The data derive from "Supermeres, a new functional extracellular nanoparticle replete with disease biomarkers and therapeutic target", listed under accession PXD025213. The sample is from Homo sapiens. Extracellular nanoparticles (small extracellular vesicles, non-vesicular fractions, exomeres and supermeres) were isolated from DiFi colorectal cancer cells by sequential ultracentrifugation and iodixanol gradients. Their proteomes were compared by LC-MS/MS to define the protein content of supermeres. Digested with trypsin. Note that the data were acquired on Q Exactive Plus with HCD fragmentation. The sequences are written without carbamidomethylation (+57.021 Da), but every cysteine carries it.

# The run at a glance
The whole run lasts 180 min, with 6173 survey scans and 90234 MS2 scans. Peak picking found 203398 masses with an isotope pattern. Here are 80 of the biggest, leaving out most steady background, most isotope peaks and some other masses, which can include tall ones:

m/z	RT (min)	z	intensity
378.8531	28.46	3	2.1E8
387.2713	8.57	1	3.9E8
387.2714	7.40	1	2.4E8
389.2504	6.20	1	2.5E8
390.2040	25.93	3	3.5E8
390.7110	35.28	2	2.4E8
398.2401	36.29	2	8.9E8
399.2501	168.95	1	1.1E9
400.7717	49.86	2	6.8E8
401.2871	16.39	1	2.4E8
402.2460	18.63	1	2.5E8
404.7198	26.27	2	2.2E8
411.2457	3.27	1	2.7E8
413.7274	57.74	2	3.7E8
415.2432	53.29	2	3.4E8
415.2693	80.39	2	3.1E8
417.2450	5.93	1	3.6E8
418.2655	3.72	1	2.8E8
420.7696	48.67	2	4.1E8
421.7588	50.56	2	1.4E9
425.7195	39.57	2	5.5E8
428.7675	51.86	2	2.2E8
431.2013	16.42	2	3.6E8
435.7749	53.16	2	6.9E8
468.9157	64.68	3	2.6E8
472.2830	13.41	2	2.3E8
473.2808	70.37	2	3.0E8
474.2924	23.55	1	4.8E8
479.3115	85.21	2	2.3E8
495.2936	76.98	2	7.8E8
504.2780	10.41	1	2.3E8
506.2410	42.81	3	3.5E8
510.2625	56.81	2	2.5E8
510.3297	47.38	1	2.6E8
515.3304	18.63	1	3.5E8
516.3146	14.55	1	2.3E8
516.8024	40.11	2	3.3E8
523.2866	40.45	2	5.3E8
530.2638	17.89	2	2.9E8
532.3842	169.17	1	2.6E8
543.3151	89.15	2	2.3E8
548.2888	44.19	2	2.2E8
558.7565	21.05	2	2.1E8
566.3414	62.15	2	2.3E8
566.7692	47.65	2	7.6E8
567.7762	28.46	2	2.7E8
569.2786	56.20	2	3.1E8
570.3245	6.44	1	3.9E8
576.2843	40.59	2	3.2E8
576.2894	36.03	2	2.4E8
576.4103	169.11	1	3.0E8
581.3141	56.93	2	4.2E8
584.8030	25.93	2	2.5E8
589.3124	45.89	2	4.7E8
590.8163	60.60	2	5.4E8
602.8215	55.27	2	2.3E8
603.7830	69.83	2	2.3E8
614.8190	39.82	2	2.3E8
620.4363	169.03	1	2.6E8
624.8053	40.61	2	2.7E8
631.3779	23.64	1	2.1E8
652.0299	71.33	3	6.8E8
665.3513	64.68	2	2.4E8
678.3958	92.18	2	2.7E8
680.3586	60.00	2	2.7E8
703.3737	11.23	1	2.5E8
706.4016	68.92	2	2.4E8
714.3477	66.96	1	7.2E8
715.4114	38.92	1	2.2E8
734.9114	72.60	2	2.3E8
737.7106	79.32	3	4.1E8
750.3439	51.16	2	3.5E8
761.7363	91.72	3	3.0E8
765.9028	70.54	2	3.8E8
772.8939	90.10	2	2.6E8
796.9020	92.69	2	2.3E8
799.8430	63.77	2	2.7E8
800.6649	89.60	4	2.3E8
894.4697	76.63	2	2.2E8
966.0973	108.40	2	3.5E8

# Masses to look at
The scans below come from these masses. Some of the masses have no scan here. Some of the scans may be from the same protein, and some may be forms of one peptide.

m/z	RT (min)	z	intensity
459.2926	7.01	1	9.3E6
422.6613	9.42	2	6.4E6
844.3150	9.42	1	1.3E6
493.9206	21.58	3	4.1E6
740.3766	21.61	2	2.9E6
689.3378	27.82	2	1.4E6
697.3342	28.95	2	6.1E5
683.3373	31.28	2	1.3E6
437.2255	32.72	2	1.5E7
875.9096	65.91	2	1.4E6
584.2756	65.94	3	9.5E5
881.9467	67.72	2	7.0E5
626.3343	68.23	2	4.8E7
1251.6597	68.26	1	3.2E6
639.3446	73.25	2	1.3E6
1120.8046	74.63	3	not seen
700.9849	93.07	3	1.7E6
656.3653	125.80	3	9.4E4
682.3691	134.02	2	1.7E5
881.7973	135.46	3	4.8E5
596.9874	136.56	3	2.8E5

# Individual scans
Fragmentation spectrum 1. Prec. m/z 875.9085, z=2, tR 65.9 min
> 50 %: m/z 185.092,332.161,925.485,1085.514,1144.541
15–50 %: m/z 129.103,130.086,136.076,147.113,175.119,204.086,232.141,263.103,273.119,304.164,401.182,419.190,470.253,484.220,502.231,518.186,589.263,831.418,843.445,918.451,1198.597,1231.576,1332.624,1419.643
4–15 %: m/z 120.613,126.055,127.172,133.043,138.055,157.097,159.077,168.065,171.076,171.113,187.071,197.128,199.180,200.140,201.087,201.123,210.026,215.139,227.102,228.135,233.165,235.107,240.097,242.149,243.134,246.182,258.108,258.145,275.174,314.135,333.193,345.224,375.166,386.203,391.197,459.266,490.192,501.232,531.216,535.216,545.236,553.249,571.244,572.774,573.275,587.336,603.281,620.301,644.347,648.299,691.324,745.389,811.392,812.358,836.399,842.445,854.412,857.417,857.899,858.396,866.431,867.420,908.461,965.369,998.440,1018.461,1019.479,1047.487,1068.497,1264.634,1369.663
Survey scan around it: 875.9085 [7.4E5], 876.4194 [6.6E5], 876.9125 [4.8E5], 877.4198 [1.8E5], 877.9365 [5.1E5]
Candidate: (+26)-TGFSTSPESPYTHWK, good, 85%
Fragment assignments: y1-H2O at 129.103; y1-NH3 at 130.086; Y immonium at 136.076; y1 at 147.113; a2 at 157.097; b2 at 185.092; internal PE at 227.102; internal FS at 235.107; a3 at 304.164; internal SPE at 314.135; b3 at 332.161; y2 at 333.193; a4 at 391.197; b4-H2O at 401.182; b4 at 419.190; y3 at 470.253; b5-H2O at 502.231; y9++ at 572.774; b6-H2O at 589.263; y6 at 831.418; y7 at 918.451; y8 at 1047.487; y9 at 1144.541; y10 at 1231.576; y11 at 1332.624; y12 at 1419.643

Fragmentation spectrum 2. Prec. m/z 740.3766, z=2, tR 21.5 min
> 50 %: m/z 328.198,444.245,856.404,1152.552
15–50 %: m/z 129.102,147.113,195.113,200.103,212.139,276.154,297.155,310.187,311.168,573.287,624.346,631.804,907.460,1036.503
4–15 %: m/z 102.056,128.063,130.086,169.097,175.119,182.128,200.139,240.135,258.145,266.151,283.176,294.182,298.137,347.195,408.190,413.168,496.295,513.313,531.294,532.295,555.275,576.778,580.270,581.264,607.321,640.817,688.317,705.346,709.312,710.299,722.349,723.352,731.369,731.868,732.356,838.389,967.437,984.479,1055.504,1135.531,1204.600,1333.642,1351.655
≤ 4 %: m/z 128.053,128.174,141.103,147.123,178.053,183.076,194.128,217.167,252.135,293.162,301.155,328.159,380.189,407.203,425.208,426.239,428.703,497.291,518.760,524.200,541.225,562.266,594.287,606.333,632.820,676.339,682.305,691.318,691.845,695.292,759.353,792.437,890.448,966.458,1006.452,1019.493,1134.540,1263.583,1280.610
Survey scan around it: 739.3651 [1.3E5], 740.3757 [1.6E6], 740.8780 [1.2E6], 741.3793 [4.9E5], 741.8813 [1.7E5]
Candidate: KAQPAQPADEPAEK, firm, 99%
Fragment assignments: E immonium at 102.056; y1-H2O at 129.102; y1-NH3 at 130.086; internal PA-CO at 141.103; y1 at 147.113; internal PA at 169.097; b2-H2O at 182.128; internal AQ at 200.103; b2 at 200.139; y2-H2O at 258.145; y2 at 276.154; internal AQP at 297.155; internal EPA at 298.137; b3-H2O at 310.187; b3-NH3 at 311.168; b3 at 328.198; y3 at 347.195; internal PADE at 413.168; y4-H2O at 426.239; y8++ at 428.703; y4 at 444.245; b5 at 496.295; b10++ at 518.760; y5-H2O at 555.275; y5 at 573.287; y11++ at 576.778; internal PAQPAD at 580.270; b12-NH3++ at 594.287; b6-H2O at 606.333; b6-NH3 at 607.321; b6 at 624.346; y12-H2O++ at 631.804; y12++ at 640.817; y13++ at 676.339; y6 at 688.317; parent-H2O++ at 731.369; parent-NH3++ at 731.868; y7 at 759.353; b8 at 792.437; y8-H2O at 838.389; y8 at 856.404; b9-NH3 at 890.448; b9 at 907.460; y9-H2O at 966.458; y9-NH3 at 967.437; y9 at 984.479; b10-NH3 at 1019.493; b10 at 1036.503; y10 at 1055.504; y11-H2O at 1134.540; y11-NH3 at 1135.531; y11 at 1152.552; b12 at 1204.600; y12-NH3 at 1263.583; y12 at 1280.610; b13 at 1333.642; y13 at 1351.655

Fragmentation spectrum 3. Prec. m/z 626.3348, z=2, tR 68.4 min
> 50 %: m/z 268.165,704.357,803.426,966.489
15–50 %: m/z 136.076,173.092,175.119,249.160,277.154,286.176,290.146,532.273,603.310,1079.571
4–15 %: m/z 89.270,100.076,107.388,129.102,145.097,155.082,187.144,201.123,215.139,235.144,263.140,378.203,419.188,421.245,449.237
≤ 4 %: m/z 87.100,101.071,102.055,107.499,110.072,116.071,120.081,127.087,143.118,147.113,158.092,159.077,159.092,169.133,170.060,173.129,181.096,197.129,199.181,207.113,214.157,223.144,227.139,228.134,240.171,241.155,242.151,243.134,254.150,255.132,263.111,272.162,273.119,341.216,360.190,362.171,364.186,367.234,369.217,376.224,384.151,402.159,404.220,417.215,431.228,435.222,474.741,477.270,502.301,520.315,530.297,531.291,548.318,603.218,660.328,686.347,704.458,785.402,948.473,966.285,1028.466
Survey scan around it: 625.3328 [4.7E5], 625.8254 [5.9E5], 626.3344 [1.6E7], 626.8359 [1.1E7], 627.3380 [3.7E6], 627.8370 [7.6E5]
Candidate: ATLYVTAIEDR, firm, 99%
Fragment assignments: E immonium at 102.055; Y immonium at 136.076; a2 at 145.097; b2-H2O at 155.082; y1-NH3 at 158.092; b2 at 173.092; internal VT-CO at 173.129; y1 at 175.119; internal TL-CO at 187.144; internal TL-H2O at 197.129; internal VT at 201.123; internal TL at 215.139; internal YV-CO at 235.144; internal IE at 243.134; internal LY-CO at 249.160; internal VTA-H2O at 254.150; internal YV at 263.140; b3-H2O at 268.165; internal VTA at 272.162; y2-NH3 at 273.119; internal LY at 277.154; b3 at 286.176; y2 at 290.146; internal TLY-H2O at 360.190; internal YVT at 364.186; internal LYV at 376.224; internal TLY at 378.203; y3-NH3 at 402.159; y3 at 419.188; a4 at 421.245; b4-H2O at 431.228; internal YVTA at 435.222; b4 at 449.237; y8-H2O++ at 474.741; internal TLYV at 477.270; b5-H2O at 530.297; y4 at 532.273; y5 at 603.310; y6-H2O at 686.347; y6 at 704.357; y7 at 803.426; y8-H2O at 948.473; y8 at 966.489; y9 at 1079.571

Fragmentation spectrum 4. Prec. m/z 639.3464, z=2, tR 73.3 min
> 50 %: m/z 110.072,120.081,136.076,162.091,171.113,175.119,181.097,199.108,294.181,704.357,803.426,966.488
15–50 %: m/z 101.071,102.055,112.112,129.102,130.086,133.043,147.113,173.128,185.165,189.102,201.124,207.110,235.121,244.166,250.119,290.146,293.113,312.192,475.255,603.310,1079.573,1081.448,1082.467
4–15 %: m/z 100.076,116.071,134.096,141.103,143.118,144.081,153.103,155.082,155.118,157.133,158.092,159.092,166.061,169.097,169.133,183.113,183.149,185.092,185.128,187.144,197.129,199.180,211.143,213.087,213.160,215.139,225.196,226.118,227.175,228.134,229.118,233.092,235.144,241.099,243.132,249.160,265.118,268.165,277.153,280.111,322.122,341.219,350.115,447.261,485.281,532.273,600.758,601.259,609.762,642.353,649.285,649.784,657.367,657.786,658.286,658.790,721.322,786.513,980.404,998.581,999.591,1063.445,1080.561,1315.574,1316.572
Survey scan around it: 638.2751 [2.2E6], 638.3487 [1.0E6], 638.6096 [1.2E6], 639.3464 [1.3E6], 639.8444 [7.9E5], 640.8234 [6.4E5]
Against scan 3, this peptide measures about 26.02 Da heavier. Recurring here: scan 3's y1, y2, y4, y5, y6, y7, y8 and y9. Moved by the same mass: scan 3's b3 to 312.192, b4 to 475.255.
Candidate: (+26)-ATLYVTAIEDR, good, 85%
Fragment assignments: E immonium at 102.055; Y immonium at 136.076; internal AI-CO at 157.133; y1-NH3 at 158.092; a2 at 171.113; internal VT-CO at 173.128; y1 at 175.119; b2-H2O at 181.097; internal VT-H2O at 183.113; internal AI at 185.128; internal TL-CO at 187.144; internal TL-H2O at 197.129; b2 at 199.108; internal VT at 201.124; internal TL at 215.139; internal IE at 243.132; internal LY-CO at 249.160; internal LY at 277.153; y2 at 290.146; b3-H2O at 294.181; b3 at 312.192; a4 at 447.261; b4 at 475.255; y4 at 532.273; y5 at 603.310; b6-H2O at 657.367; y6 at 704.357; y7 at 803.426; y8 at 966.488; y9 at 1079.573

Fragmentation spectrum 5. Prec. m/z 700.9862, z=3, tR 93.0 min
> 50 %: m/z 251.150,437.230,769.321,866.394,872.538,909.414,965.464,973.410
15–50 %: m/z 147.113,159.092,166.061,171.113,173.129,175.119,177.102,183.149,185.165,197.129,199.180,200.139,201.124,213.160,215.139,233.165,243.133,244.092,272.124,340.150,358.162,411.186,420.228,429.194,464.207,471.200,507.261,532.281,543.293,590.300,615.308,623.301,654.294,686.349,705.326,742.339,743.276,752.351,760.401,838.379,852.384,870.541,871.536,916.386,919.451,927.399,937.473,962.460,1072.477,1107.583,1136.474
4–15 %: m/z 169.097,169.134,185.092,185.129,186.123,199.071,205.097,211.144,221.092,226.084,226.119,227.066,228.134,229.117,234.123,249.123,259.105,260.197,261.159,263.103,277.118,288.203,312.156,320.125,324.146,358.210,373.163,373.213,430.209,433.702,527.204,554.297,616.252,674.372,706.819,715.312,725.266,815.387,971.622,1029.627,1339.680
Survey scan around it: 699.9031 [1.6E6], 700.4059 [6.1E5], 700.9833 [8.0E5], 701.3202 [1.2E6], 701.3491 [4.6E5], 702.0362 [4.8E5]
Candidate: IHWWENVYGFDM(ox)SCIK, firm, 99%
Fragment assignments: y1 at 147.113; W immonium at 159.092; b2 at 251.150; y2 at 260.197; b4++ at 312.156; internal GFD at 320.125; y3 at 420.228; b6++ at 433.702; b3 at 437.230; y4 at 507.261; y5-CH4SO at 590.300; internal WWEN at 616.252; y5 at 654.294; y6-CH4SO at 705.326; b5 at 752.351; y6 at 769.321; b6 at 866.394; y8-CH4SO at 909.414; y7 at 916.386; a7 at 937.473; b7 at 965.464; y8 at 973.410; y9-CH4SO at 1072.477; y9 at 1136.474

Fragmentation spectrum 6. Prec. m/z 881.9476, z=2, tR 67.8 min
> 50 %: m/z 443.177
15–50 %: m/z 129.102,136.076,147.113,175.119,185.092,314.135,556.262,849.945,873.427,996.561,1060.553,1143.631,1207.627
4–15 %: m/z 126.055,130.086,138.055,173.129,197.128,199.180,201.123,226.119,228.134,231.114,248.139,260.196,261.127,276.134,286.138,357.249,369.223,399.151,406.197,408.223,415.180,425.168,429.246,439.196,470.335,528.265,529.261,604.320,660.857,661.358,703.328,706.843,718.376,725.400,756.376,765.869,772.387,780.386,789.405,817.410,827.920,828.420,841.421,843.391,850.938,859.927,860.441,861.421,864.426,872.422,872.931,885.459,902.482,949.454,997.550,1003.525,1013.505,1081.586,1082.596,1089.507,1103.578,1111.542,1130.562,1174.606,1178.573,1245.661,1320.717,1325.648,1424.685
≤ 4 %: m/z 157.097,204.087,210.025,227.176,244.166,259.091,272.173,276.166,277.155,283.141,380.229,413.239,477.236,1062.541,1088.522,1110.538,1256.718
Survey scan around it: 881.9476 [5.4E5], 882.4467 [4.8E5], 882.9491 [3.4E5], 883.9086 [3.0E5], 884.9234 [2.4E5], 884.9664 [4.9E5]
Candidate: (+26)-TGEEIFGTIGM(ox)RPNAK, good, 85%
Fragment assignments: y1-H2O at 129.102; y1-NH3 at 130.086; y1 at 147.113; a2 at 157.097; b2 at 185.092; y2-NH3 at 201.123; internal EE at 259.091; internal PNA at 283.141; a3 at 286.138; b3 at 314.135; a4 at 415.180; b4-H2O at 425.168; y4 at 429.246; b4 at 443.177; a5 at 528.265; b5 at 556.262; y11++ at 604.320; y12++ at 660.857; y12++ iso1 at 661.358; b6 at 703.328; y7-CH4SO at 725.400; y7-NH3 at 772.387; y7 at 789.405; b8-H2O at 843.391; parent-CH4SO++ at 849.945; parent-H2O++ at 872.931; parent-NH3++ at 873.427; y8-NH3 at 885.459; y8 at 902.482; y10-CH4SO at 996.561; y9 at 1003.525; b10-H2O at 1013.505; y10 at 1060.553; y11-CH4SO at 1143.631; y11 at 1207.627; y12-CH4SO at 1256.718; y12 at 1320.717

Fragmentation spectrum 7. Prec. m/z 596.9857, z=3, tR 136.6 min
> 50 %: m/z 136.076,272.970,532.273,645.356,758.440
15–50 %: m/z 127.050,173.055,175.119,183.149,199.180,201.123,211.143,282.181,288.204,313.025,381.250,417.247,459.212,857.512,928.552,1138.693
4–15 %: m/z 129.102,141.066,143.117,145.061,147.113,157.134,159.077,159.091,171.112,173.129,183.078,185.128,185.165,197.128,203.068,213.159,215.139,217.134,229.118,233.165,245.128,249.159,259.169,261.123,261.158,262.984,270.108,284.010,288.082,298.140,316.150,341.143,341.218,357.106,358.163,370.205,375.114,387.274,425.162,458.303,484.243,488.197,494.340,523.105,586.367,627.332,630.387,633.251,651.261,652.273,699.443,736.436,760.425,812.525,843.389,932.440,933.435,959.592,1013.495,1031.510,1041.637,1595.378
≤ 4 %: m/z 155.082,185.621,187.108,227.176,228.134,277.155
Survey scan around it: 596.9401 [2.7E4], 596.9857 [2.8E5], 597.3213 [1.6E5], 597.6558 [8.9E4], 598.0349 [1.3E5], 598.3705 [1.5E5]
Candidate: GDDSLYPIAVLIDELR, firm, 99%
Fragment assignments: Y immonium at 136.076; internal AV-CO at 143.117; a2 at 145.061; internal IA-CO at 157.134; internal AV at 171.112; b2 at 173.055; internal SL-CO at 173.129; y1 at 175.119; internal PI-CO at 183.149; internal IA at 185.128; internal VL-CO at 185.165; internal LI-CO at 199.180; internal SL at 201.123; internal DS at 203.068; internal PI at 211.143; internal VL at 213.159; internal LI at 227.176; internal ID at 229.118; internal LY-CO at 249.159; internal YP at 261.123; internal LY at 277.155; internal PIA at 282.181; b3 at 288.082; y2 at 288.204; internal DSL-H2O at 298.140; internal DSL at 316.150; b4-H2O at 357.106; internal IDE at 358.163; b4 at 375.114; internal PIAV at 381.250; y3 at 417.247; b5 at 488.197; y4 at 532.273; b6-H2O at 633.251; y5 at 645.356; b6 at 651.261; y6 at 758.440; b8-H2O at 843.389; y7 at 857.512; y8 at 928.552; b9 at 932.440; b10-H2O at 1013.495; b10 at 1031.510; y9 at 1041.637; y10 at 1138.693

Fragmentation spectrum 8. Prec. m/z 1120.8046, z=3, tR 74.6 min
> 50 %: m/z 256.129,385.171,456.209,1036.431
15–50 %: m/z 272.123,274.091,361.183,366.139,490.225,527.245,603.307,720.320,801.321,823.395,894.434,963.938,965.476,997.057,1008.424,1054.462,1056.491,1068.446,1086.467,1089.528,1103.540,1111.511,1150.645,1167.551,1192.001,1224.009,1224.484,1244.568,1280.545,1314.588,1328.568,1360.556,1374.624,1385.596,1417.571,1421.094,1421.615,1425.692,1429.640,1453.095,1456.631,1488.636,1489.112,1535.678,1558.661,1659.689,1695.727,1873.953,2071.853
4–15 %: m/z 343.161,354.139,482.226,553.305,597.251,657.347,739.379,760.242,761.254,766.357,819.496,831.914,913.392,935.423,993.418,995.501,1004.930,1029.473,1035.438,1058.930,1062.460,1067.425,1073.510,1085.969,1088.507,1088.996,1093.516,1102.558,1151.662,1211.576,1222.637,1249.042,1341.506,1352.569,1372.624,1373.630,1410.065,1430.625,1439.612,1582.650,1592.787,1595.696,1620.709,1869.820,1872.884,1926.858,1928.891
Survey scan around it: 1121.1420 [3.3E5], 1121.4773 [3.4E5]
Candidate: (ac)-AAAEAANCIM(ox)EVSCGQAESSEKPNAEDM(ox)TSK, good, 90%
Fragment assignments: b3 at 256.129; internal AAE at 272.123; internal AAEA at 343.161; b4 at 385.171; b5 at 456.209; y4 at 482.226; b6 at 527.245; y5 at 597.251; y13++ at 720.320; b8 at 801.321; y9 at 1008.424; y19++ at 1036.431; y20++ at 1085.969; y22-CH4SO++ at 1192.001; y22++ at 1224.009; y23++ at 1280.545; y24-CH4SO++ at 1328.568; y24++ at 1360.556; y25++ at 1417.571; y26-CH4SO++ at 1421.094; y13-H2O at 1421.615; y13 at 1439.612; y26++ at 1453.095; y27++ at 1488.636; y19 at 2071.853

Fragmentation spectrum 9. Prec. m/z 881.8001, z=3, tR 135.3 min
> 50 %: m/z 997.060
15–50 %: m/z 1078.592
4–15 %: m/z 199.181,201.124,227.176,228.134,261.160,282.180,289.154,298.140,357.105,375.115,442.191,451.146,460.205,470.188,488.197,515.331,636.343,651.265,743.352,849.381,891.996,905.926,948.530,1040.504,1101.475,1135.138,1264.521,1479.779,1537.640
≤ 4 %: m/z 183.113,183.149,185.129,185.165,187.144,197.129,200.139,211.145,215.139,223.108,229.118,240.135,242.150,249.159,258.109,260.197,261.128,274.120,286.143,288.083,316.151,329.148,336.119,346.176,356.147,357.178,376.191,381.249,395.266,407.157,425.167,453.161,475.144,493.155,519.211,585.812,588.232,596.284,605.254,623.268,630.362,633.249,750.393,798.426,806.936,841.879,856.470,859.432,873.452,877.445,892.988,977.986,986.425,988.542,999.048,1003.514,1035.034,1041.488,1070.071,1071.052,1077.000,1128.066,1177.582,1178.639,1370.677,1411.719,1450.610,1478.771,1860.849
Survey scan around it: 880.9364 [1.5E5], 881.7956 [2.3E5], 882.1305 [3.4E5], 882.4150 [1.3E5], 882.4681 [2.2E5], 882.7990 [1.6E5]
Relative to scan 7, this peptide measures about 854.44 Da heavier. Shared peaks include that scan's b3, b4, b5 and b6.
Candidate: GDDSLYPIAVLIDELRNEDVQLR, firm, 99%
Fragment assignments: internal SL-H2O at 183.113; internal PI-CO at 183.149; internal IA at 185.129; internal LI-CO at 199.181; internal VQ-CO at 200.139; internal SL at 201.124; internal PI at 211.145; internal LI at 227.176; internal VQ at 228.134; internal ID at 229.118; internal QL at 242.150; internal PIA at 282.180; b3 at 288.083; internal DSL-H2O at 298.140; internal DSL at 316.151; b4-H2O at 357.105; b4 at 375.115; internal PIAV at 381.249; a5 at 460.205; b5-H2O at 470.188; b5 at 488.197; y4 at 515.331; a6 at 623.268; y5 at 630.362; b6-H2O at 633.249; y10++ at 636.343; b6 at 651.265; y12++ at 750.393; y13-NH3++ at 798.426; y13++ at 806.936; y14++ at 856.470; y7 at 873.452; b16-NH3++ at 877.445; y15++ at 891.996; y16++ at 948.530; y17-NH3++ at 988.542; y17++ at 997.060; y18-NH3++ at 1070.071; y18++ at 1078.592; y19++ at 1135.138; y20++ at 1178.639

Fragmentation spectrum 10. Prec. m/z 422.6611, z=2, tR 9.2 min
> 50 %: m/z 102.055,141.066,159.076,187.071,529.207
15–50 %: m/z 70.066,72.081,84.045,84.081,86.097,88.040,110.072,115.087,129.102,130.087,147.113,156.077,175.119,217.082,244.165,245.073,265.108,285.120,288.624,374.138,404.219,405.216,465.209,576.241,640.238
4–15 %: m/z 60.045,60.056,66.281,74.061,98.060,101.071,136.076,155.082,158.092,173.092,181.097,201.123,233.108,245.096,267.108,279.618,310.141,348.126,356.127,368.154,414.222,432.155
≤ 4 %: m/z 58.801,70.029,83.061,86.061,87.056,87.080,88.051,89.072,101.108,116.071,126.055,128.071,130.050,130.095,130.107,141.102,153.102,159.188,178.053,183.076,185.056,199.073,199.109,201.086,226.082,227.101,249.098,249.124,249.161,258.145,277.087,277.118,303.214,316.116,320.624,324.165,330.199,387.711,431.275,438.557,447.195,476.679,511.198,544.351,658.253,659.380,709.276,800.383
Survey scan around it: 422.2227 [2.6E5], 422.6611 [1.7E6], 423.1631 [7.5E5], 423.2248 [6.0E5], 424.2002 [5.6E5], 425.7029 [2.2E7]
Candidate: ADEPM(ox)EH, firm, 99%
Fragment assignments: P immonium at 70.066; E-H2O immonium at 84.045; D immonium at 88.040; E immonium at 102.055; H immonium at 110.072; y1 at 156.077; a2 at 159.076; b2 at 187.071; y4-CH4SO++ at 233.108; y4++ at 265.108; y2-H2O at 267.108; y2 at 285.120; b3 at 316.116; y5-H2O++ at 320.624; internal EPM(ox)-H2O at 356.127; y3-CH4SO at 368.154; internal EPM(ox) at 374.138; y3 at 432.155; y4-CH4SO at 465.209; y4-H2O at 511.198; y4 at 529.207; y5-H2O at 640.238; y5 at 658.253; y6-CH4SO at 709.276

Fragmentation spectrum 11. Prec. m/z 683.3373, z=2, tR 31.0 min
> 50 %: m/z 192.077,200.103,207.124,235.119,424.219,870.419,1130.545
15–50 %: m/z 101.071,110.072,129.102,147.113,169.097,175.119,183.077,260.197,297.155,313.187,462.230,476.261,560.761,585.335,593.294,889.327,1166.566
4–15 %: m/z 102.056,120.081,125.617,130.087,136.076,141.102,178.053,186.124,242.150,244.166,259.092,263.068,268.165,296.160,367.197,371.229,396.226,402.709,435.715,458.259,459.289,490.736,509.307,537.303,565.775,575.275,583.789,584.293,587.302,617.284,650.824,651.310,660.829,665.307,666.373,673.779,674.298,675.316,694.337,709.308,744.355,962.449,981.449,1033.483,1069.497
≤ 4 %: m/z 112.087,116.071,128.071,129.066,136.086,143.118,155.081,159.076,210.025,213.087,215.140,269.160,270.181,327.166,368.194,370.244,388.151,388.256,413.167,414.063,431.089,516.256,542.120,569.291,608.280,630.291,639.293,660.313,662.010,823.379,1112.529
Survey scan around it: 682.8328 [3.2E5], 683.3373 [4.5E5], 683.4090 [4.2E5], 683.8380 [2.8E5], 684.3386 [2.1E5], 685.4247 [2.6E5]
Compared with scan 2, the neutral mass is about 114.08 Da lighter. Recurring here: that scan's y1. Shifted by that mass, divided by the ion's charge: scan 2's y9 to 870.419 (y8 here), y12++ to 583.789 (y11++ here).
Candidate: AQPAQPADEPAE(me)K, good, 85%
Fragment assignments: Q immonium at 101.071; E immonium at 102.056; y1-H2O at 129.102; y1-NH3 at 130.087; y1 at 147.113; b2-NH3 at 183.077; b2 at 200.103; a3 at 269.160; b3 at 297.155; b4 at 368.194; internal PADE at 413.167; y8++ at 435.715; y4 at 458.259; y9-H2O++ at 490.736; y5-H2O at 569.291; y11-NH3++ at 575.275; y11++ at 583.789; y11++ iso1 at 584.293; y5 at 587.302; y8 at 870.419; y9-NH3 at 981.449; y11 at 1166.566

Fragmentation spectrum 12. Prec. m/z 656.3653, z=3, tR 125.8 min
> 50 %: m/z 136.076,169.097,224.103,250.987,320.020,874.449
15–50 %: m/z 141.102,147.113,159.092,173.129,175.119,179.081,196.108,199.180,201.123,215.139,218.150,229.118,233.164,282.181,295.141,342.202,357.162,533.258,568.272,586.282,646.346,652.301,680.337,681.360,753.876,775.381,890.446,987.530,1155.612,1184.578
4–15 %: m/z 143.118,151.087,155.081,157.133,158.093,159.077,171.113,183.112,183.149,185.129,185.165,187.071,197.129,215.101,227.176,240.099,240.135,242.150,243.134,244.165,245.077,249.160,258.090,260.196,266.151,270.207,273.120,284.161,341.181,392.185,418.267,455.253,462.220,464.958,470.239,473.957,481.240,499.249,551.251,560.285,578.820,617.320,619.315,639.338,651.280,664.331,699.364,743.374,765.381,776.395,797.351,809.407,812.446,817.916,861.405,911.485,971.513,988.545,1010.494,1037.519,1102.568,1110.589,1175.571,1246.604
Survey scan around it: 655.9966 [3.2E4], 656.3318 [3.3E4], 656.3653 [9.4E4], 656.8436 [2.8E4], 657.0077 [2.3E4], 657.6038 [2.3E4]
Candidate: (ac)-QLSQSLLPAIVELAEDAK, good, 90%
Fragment assignments: y1 at 147.113; y2-NH3 at 201.123; y2 at 218.150; b2-H2O at 266.151; internal LPA at 282.181; b2 at 284.161; internal IVE at 342.202; y4 at 462.220; b4-H2O at 481.240; b4 at 499.249; y5 at 533.258; b5-H2O at 568.272; b5 at 586.282; y6 at 646.346; b6-H2O at 681.360; b6 at 699.364; y7 at 775.381; b7 at 812.446; y8 at 874.449; y9 at 987.530; y11 at 1155.612

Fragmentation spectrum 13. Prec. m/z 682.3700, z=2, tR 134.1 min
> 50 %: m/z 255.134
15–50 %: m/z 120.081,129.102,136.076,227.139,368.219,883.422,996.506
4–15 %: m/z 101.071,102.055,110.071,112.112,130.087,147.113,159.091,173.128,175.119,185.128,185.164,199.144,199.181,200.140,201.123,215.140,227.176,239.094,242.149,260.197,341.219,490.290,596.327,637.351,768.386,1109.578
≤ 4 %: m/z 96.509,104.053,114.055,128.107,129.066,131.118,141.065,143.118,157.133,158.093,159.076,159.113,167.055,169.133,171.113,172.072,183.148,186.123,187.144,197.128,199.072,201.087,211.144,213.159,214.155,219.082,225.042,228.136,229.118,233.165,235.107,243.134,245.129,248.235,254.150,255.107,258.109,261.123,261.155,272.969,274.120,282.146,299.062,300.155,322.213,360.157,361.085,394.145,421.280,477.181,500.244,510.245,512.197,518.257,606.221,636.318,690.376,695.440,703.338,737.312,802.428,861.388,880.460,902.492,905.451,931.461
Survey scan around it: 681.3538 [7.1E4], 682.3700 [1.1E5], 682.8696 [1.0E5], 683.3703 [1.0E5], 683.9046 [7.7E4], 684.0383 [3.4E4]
Candidate: (+26)-LDILDMFTEIK, good, 85%
Fragment assignments: E immonium at 102.055; M immonium at 104.053; a1 at 112.112; F immonium at 120.081; y1-H2O at 129.102; y1-NH3 at 130.087; y1 at 147.113; internal IL-CO at 199.181; internal DI-CO at 201.123; internal EI-CO at 215.140; a2 at 227.139; internal IL at 227.176; internal DI at 229.118; internal EI at 243.134; b2 at 255.134; y2 at 260.197; internal LDM at 360.157; b3 at 368.219; internal DMF at 394.145; y4 at 490.290; b5 at 596.327; y5 at 637.351; y6 at 768.386; y7 at 883.422; y8 at 996.506; y9 at 1109.578

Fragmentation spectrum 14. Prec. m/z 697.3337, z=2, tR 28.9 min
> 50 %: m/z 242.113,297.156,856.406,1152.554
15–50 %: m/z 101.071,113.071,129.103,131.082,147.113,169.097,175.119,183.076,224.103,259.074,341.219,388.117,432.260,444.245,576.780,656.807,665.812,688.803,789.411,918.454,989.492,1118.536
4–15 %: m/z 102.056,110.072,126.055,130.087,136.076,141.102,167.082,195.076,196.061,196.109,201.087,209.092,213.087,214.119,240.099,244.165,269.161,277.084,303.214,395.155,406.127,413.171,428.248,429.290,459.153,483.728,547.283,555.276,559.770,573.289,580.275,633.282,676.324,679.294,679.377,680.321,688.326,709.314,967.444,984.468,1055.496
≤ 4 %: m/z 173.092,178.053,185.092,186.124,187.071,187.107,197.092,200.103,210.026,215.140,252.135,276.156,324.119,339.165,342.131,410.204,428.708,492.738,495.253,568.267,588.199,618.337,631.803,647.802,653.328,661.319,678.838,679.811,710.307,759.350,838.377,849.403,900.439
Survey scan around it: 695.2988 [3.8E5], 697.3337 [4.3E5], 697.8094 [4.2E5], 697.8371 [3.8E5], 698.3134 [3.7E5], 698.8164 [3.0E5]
Against scan 2, this peptide measures about 86.09 Da lighter. The peaks in common include that scan's y5, y7, y8, y8++, y9, y10, y11 and y11++. Shifted by that mass: scan 2's b3 to 242.113 (b2 here), b5 to 410.204 (b4 here).
Candidate: (ac)-AQPAQPADEPAEK, fair, 80%
Fragment assignments: Q immonium at 101.071; E immonium at 102.056; y1-H2O at 129.103; y1-NH3 at 130.087; y1 at 147.113; a2 at 214.119; b2-H2O at 224.103; b2 at 242.113; y2 at 276.156; internal QPA at 297.156; internal DEP-H2O at 324.119; b3 at 339.165; internal DEP at 342.131; b4 at 410.204; y8++ at 428.708; y4 at 444.245; y9-H2O++ at 483.728; y9++ at 492.738; y5-H2O at 555.276; y11-NH3++ at 568.267; y5 at 573.289; y11++ at 576.780; internal PAQPAD at 580.275; y12-H2O++ at 631.803; y7 at 759.350; y8 at 856.406; y9-NH3 at 967.444; y9 at 984.468; y10 at 1055.496; y11 at 1152.554

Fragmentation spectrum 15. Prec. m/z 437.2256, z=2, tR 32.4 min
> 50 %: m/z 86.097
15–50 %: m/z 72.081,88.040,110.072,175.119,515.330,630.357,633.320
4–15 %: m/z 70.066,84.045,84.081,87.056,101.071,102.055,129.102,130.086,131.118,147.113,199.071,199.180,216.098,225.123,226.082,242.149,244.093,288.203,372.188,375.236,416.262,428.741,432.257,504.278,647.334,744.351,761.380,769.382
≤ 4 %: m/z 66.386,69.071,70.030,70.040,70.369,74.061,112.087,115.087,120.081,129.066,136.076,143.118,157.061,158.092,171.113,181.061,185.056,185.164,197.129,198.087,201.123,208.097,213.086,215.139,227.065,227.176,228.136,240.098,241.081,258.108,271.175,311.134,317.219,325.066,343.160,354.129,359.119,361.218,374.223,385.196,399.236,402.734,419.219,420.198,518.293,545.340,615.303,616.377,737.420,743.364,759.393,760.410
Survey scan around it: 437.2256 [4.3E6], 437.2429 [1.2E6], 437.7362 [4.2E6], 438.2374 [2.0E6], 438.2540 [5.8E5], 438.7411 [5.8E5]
Candidate: NEDVQLR, firm, 99%
Fragment assignments: V immonium at 72.081; E-H2O immonium at 84.045; L/I immonium at 86.097; a1 at 87.056; D immonium at 88.040; Q immonium at 101.071; E immonium at 102.055; R-NH3 immonium at 112.087; y1-NH3 at 158.092; y1 at 175.119; a2 at 216.098; b2-H2O at 226.082; b2-NH3 at 227.065; internal VQ at 228.136; internal QL at 242.149; b2 at 244.093; y2-NH3 at 271.175; y2 at 288.203; internal DVQ at 343.160; b3 at 359.119; y3-NH3 at 399.236; y3 at 416.262; y4 at 515.330; y5 at 630.357; y6 at 759.393

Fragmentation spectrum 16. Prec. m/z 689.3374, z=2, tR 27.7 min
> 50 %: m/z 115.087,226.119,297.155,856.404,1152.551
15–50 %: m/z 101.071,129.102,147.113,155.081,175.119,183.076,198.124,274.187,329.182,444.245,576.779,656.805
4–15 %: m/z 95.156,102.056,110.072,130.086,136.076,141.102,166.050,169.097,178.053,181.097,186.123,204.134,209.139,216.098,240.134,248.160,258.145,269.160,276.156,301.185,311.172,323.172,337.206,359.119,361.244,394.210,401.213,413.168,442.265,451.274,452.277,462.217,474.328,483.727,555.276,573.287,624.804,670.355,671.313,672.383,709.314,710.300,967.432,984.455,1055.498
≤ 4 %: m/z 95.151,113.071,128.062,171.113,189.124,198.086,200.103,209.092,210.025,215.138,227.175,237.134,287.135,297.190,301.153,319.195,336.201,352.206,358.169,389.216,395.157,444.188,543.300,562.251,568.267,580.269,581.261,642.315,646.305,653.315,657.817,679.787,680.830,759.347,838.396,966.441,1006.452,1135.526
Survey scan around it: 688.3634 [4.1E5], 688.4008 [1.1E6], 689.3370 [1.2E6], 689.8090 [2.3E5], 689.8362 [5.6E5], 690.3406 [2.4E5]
Relative to scan 2, this peptide measures about 102.08 Da lighter. Shared peaks include that scan's y2, y4, y5, y7, y8, y10, y11 and y11++. Moved by the same mass: that scan's b3 to 226.119 (b2 here), b5 to 394.210 (b4 here).
Candidate: (+26)-AQPAQPADEPAEK, fair, 80%
Fragment assignments: Q immonium at 101.071; E immonium at 102.056; y1-H2O at 129.102; y1-NH3 at 130.086; internal PA-CO at 141.102; y1 at 147.113; internal PA at 169.097; a2 at 198.124; internal AQ at 200.103; b2-NH3 at 209.092; b2 at 226.119; y2-H2O at 258.145; y2 at 276.156; internal QPA at 297.155; b3 at 323.172; y3-H2O at 329.182; b4 at 394.210; internal PADE at 413.168; y4 at 444.245; y9-H2O++ at 483.727; y5-H2O at 555.276; y11-NH3++ at 568.267; y5 at 573.287; y11++ at 576.779; internal PAQPAD at 580.269; y7 at 759.347; y8-H2O at 838.396; y8 at 856.404; y9-NH3 at 967.432; y9 at 984.455; y10 at 1055.498; y11-NH3 at 1135.526; y11 at 1152.551

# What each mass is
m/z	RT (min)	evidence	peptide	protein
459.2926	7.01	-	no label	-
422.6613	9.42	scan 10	ADEPM(ox)EH	PSMA1
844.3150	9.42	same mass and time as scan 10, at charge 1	ADEPM(ox)EH	PSMA1
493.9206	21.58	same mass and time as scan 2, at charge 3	KAQPAQPADEPAEK	PSMA1
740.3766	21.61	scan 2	KAQPAQPADEPAEK	PSMA1
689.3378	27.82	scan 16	(+26)-AQPAQPADEPAEK (uncertain)	PSMA1, if the peptide is right
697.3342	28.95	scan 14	(ac)-AQPAQPADEPAEK (uncertain)	PSMA1, if the peptide is right
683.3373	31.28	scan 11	AQPAQPADEPAE(me)K	PSMA1
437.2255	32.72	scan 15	NEDVQLR	PPP2R1A (or a close relative)
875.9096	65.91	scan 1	(+26)-TGFSTSPESPYTHWK	PRMT1
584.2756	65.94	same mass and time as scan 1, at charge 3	(+26)-TGFSTSPESPYTHWK	PRMT1
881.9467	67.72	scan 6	(+26)-TGEEIFGTIGM(ox)RPNAK	PRMT1
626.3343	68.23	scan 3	ATLYVTAIEDR	PRMT1
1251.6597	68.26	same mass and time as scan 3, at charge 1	ATLYVTAIEDR	PRMT1
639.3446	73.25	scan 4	(+26)-ATLYVTAIEDR	PRMT1
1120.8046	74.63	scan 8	(ac)-AAAEAANCIM(ox)EVSCGQAESSEKPNAEDM(ox)TSK	a variant or close relative of PRMT1
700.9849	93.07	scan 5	IHWWENVYGFDM(ox)SCIK	PRMT1
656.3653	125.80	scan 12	(ac)-QLSQSLLPAIVELAEDAK	PPP2R1A (or a close relative)
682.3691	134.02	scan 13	(+26)-LDILDMFTEIK	ADSS2
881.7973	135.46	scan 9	GDDSLYPIAVLIDELRNEDVQLR	PPP2R1A (or a close relative)
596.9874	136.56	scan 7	GDDSLYPIAVLIDELR	PPP2R1A (or a close relative)

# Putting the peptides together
- Scans 1, 3, 4, 5, 6 and 8: 5 peptides of Protein arginine N-methyltransferase 1 (PRMT1, Q99873) or of its close relatives.
- Scans 2, 10 and 11: 3 peptides of Proteasome subunit alpha type-1 (PSMA1, P25786). These scans cover residues 243-263 of its 263 residues. Scans 14 and 16 may belong here too.
- Scans 7, 9, 12 and 15: 4 peptides of Serine/threonine-protein phosphatase 2A 65 kDa regulatory subunit A alpha isoform (PPP2R1A, P30153). These scans cover residues 6-28 and 399-416 of its 589 residues. Each could also come from a close relative.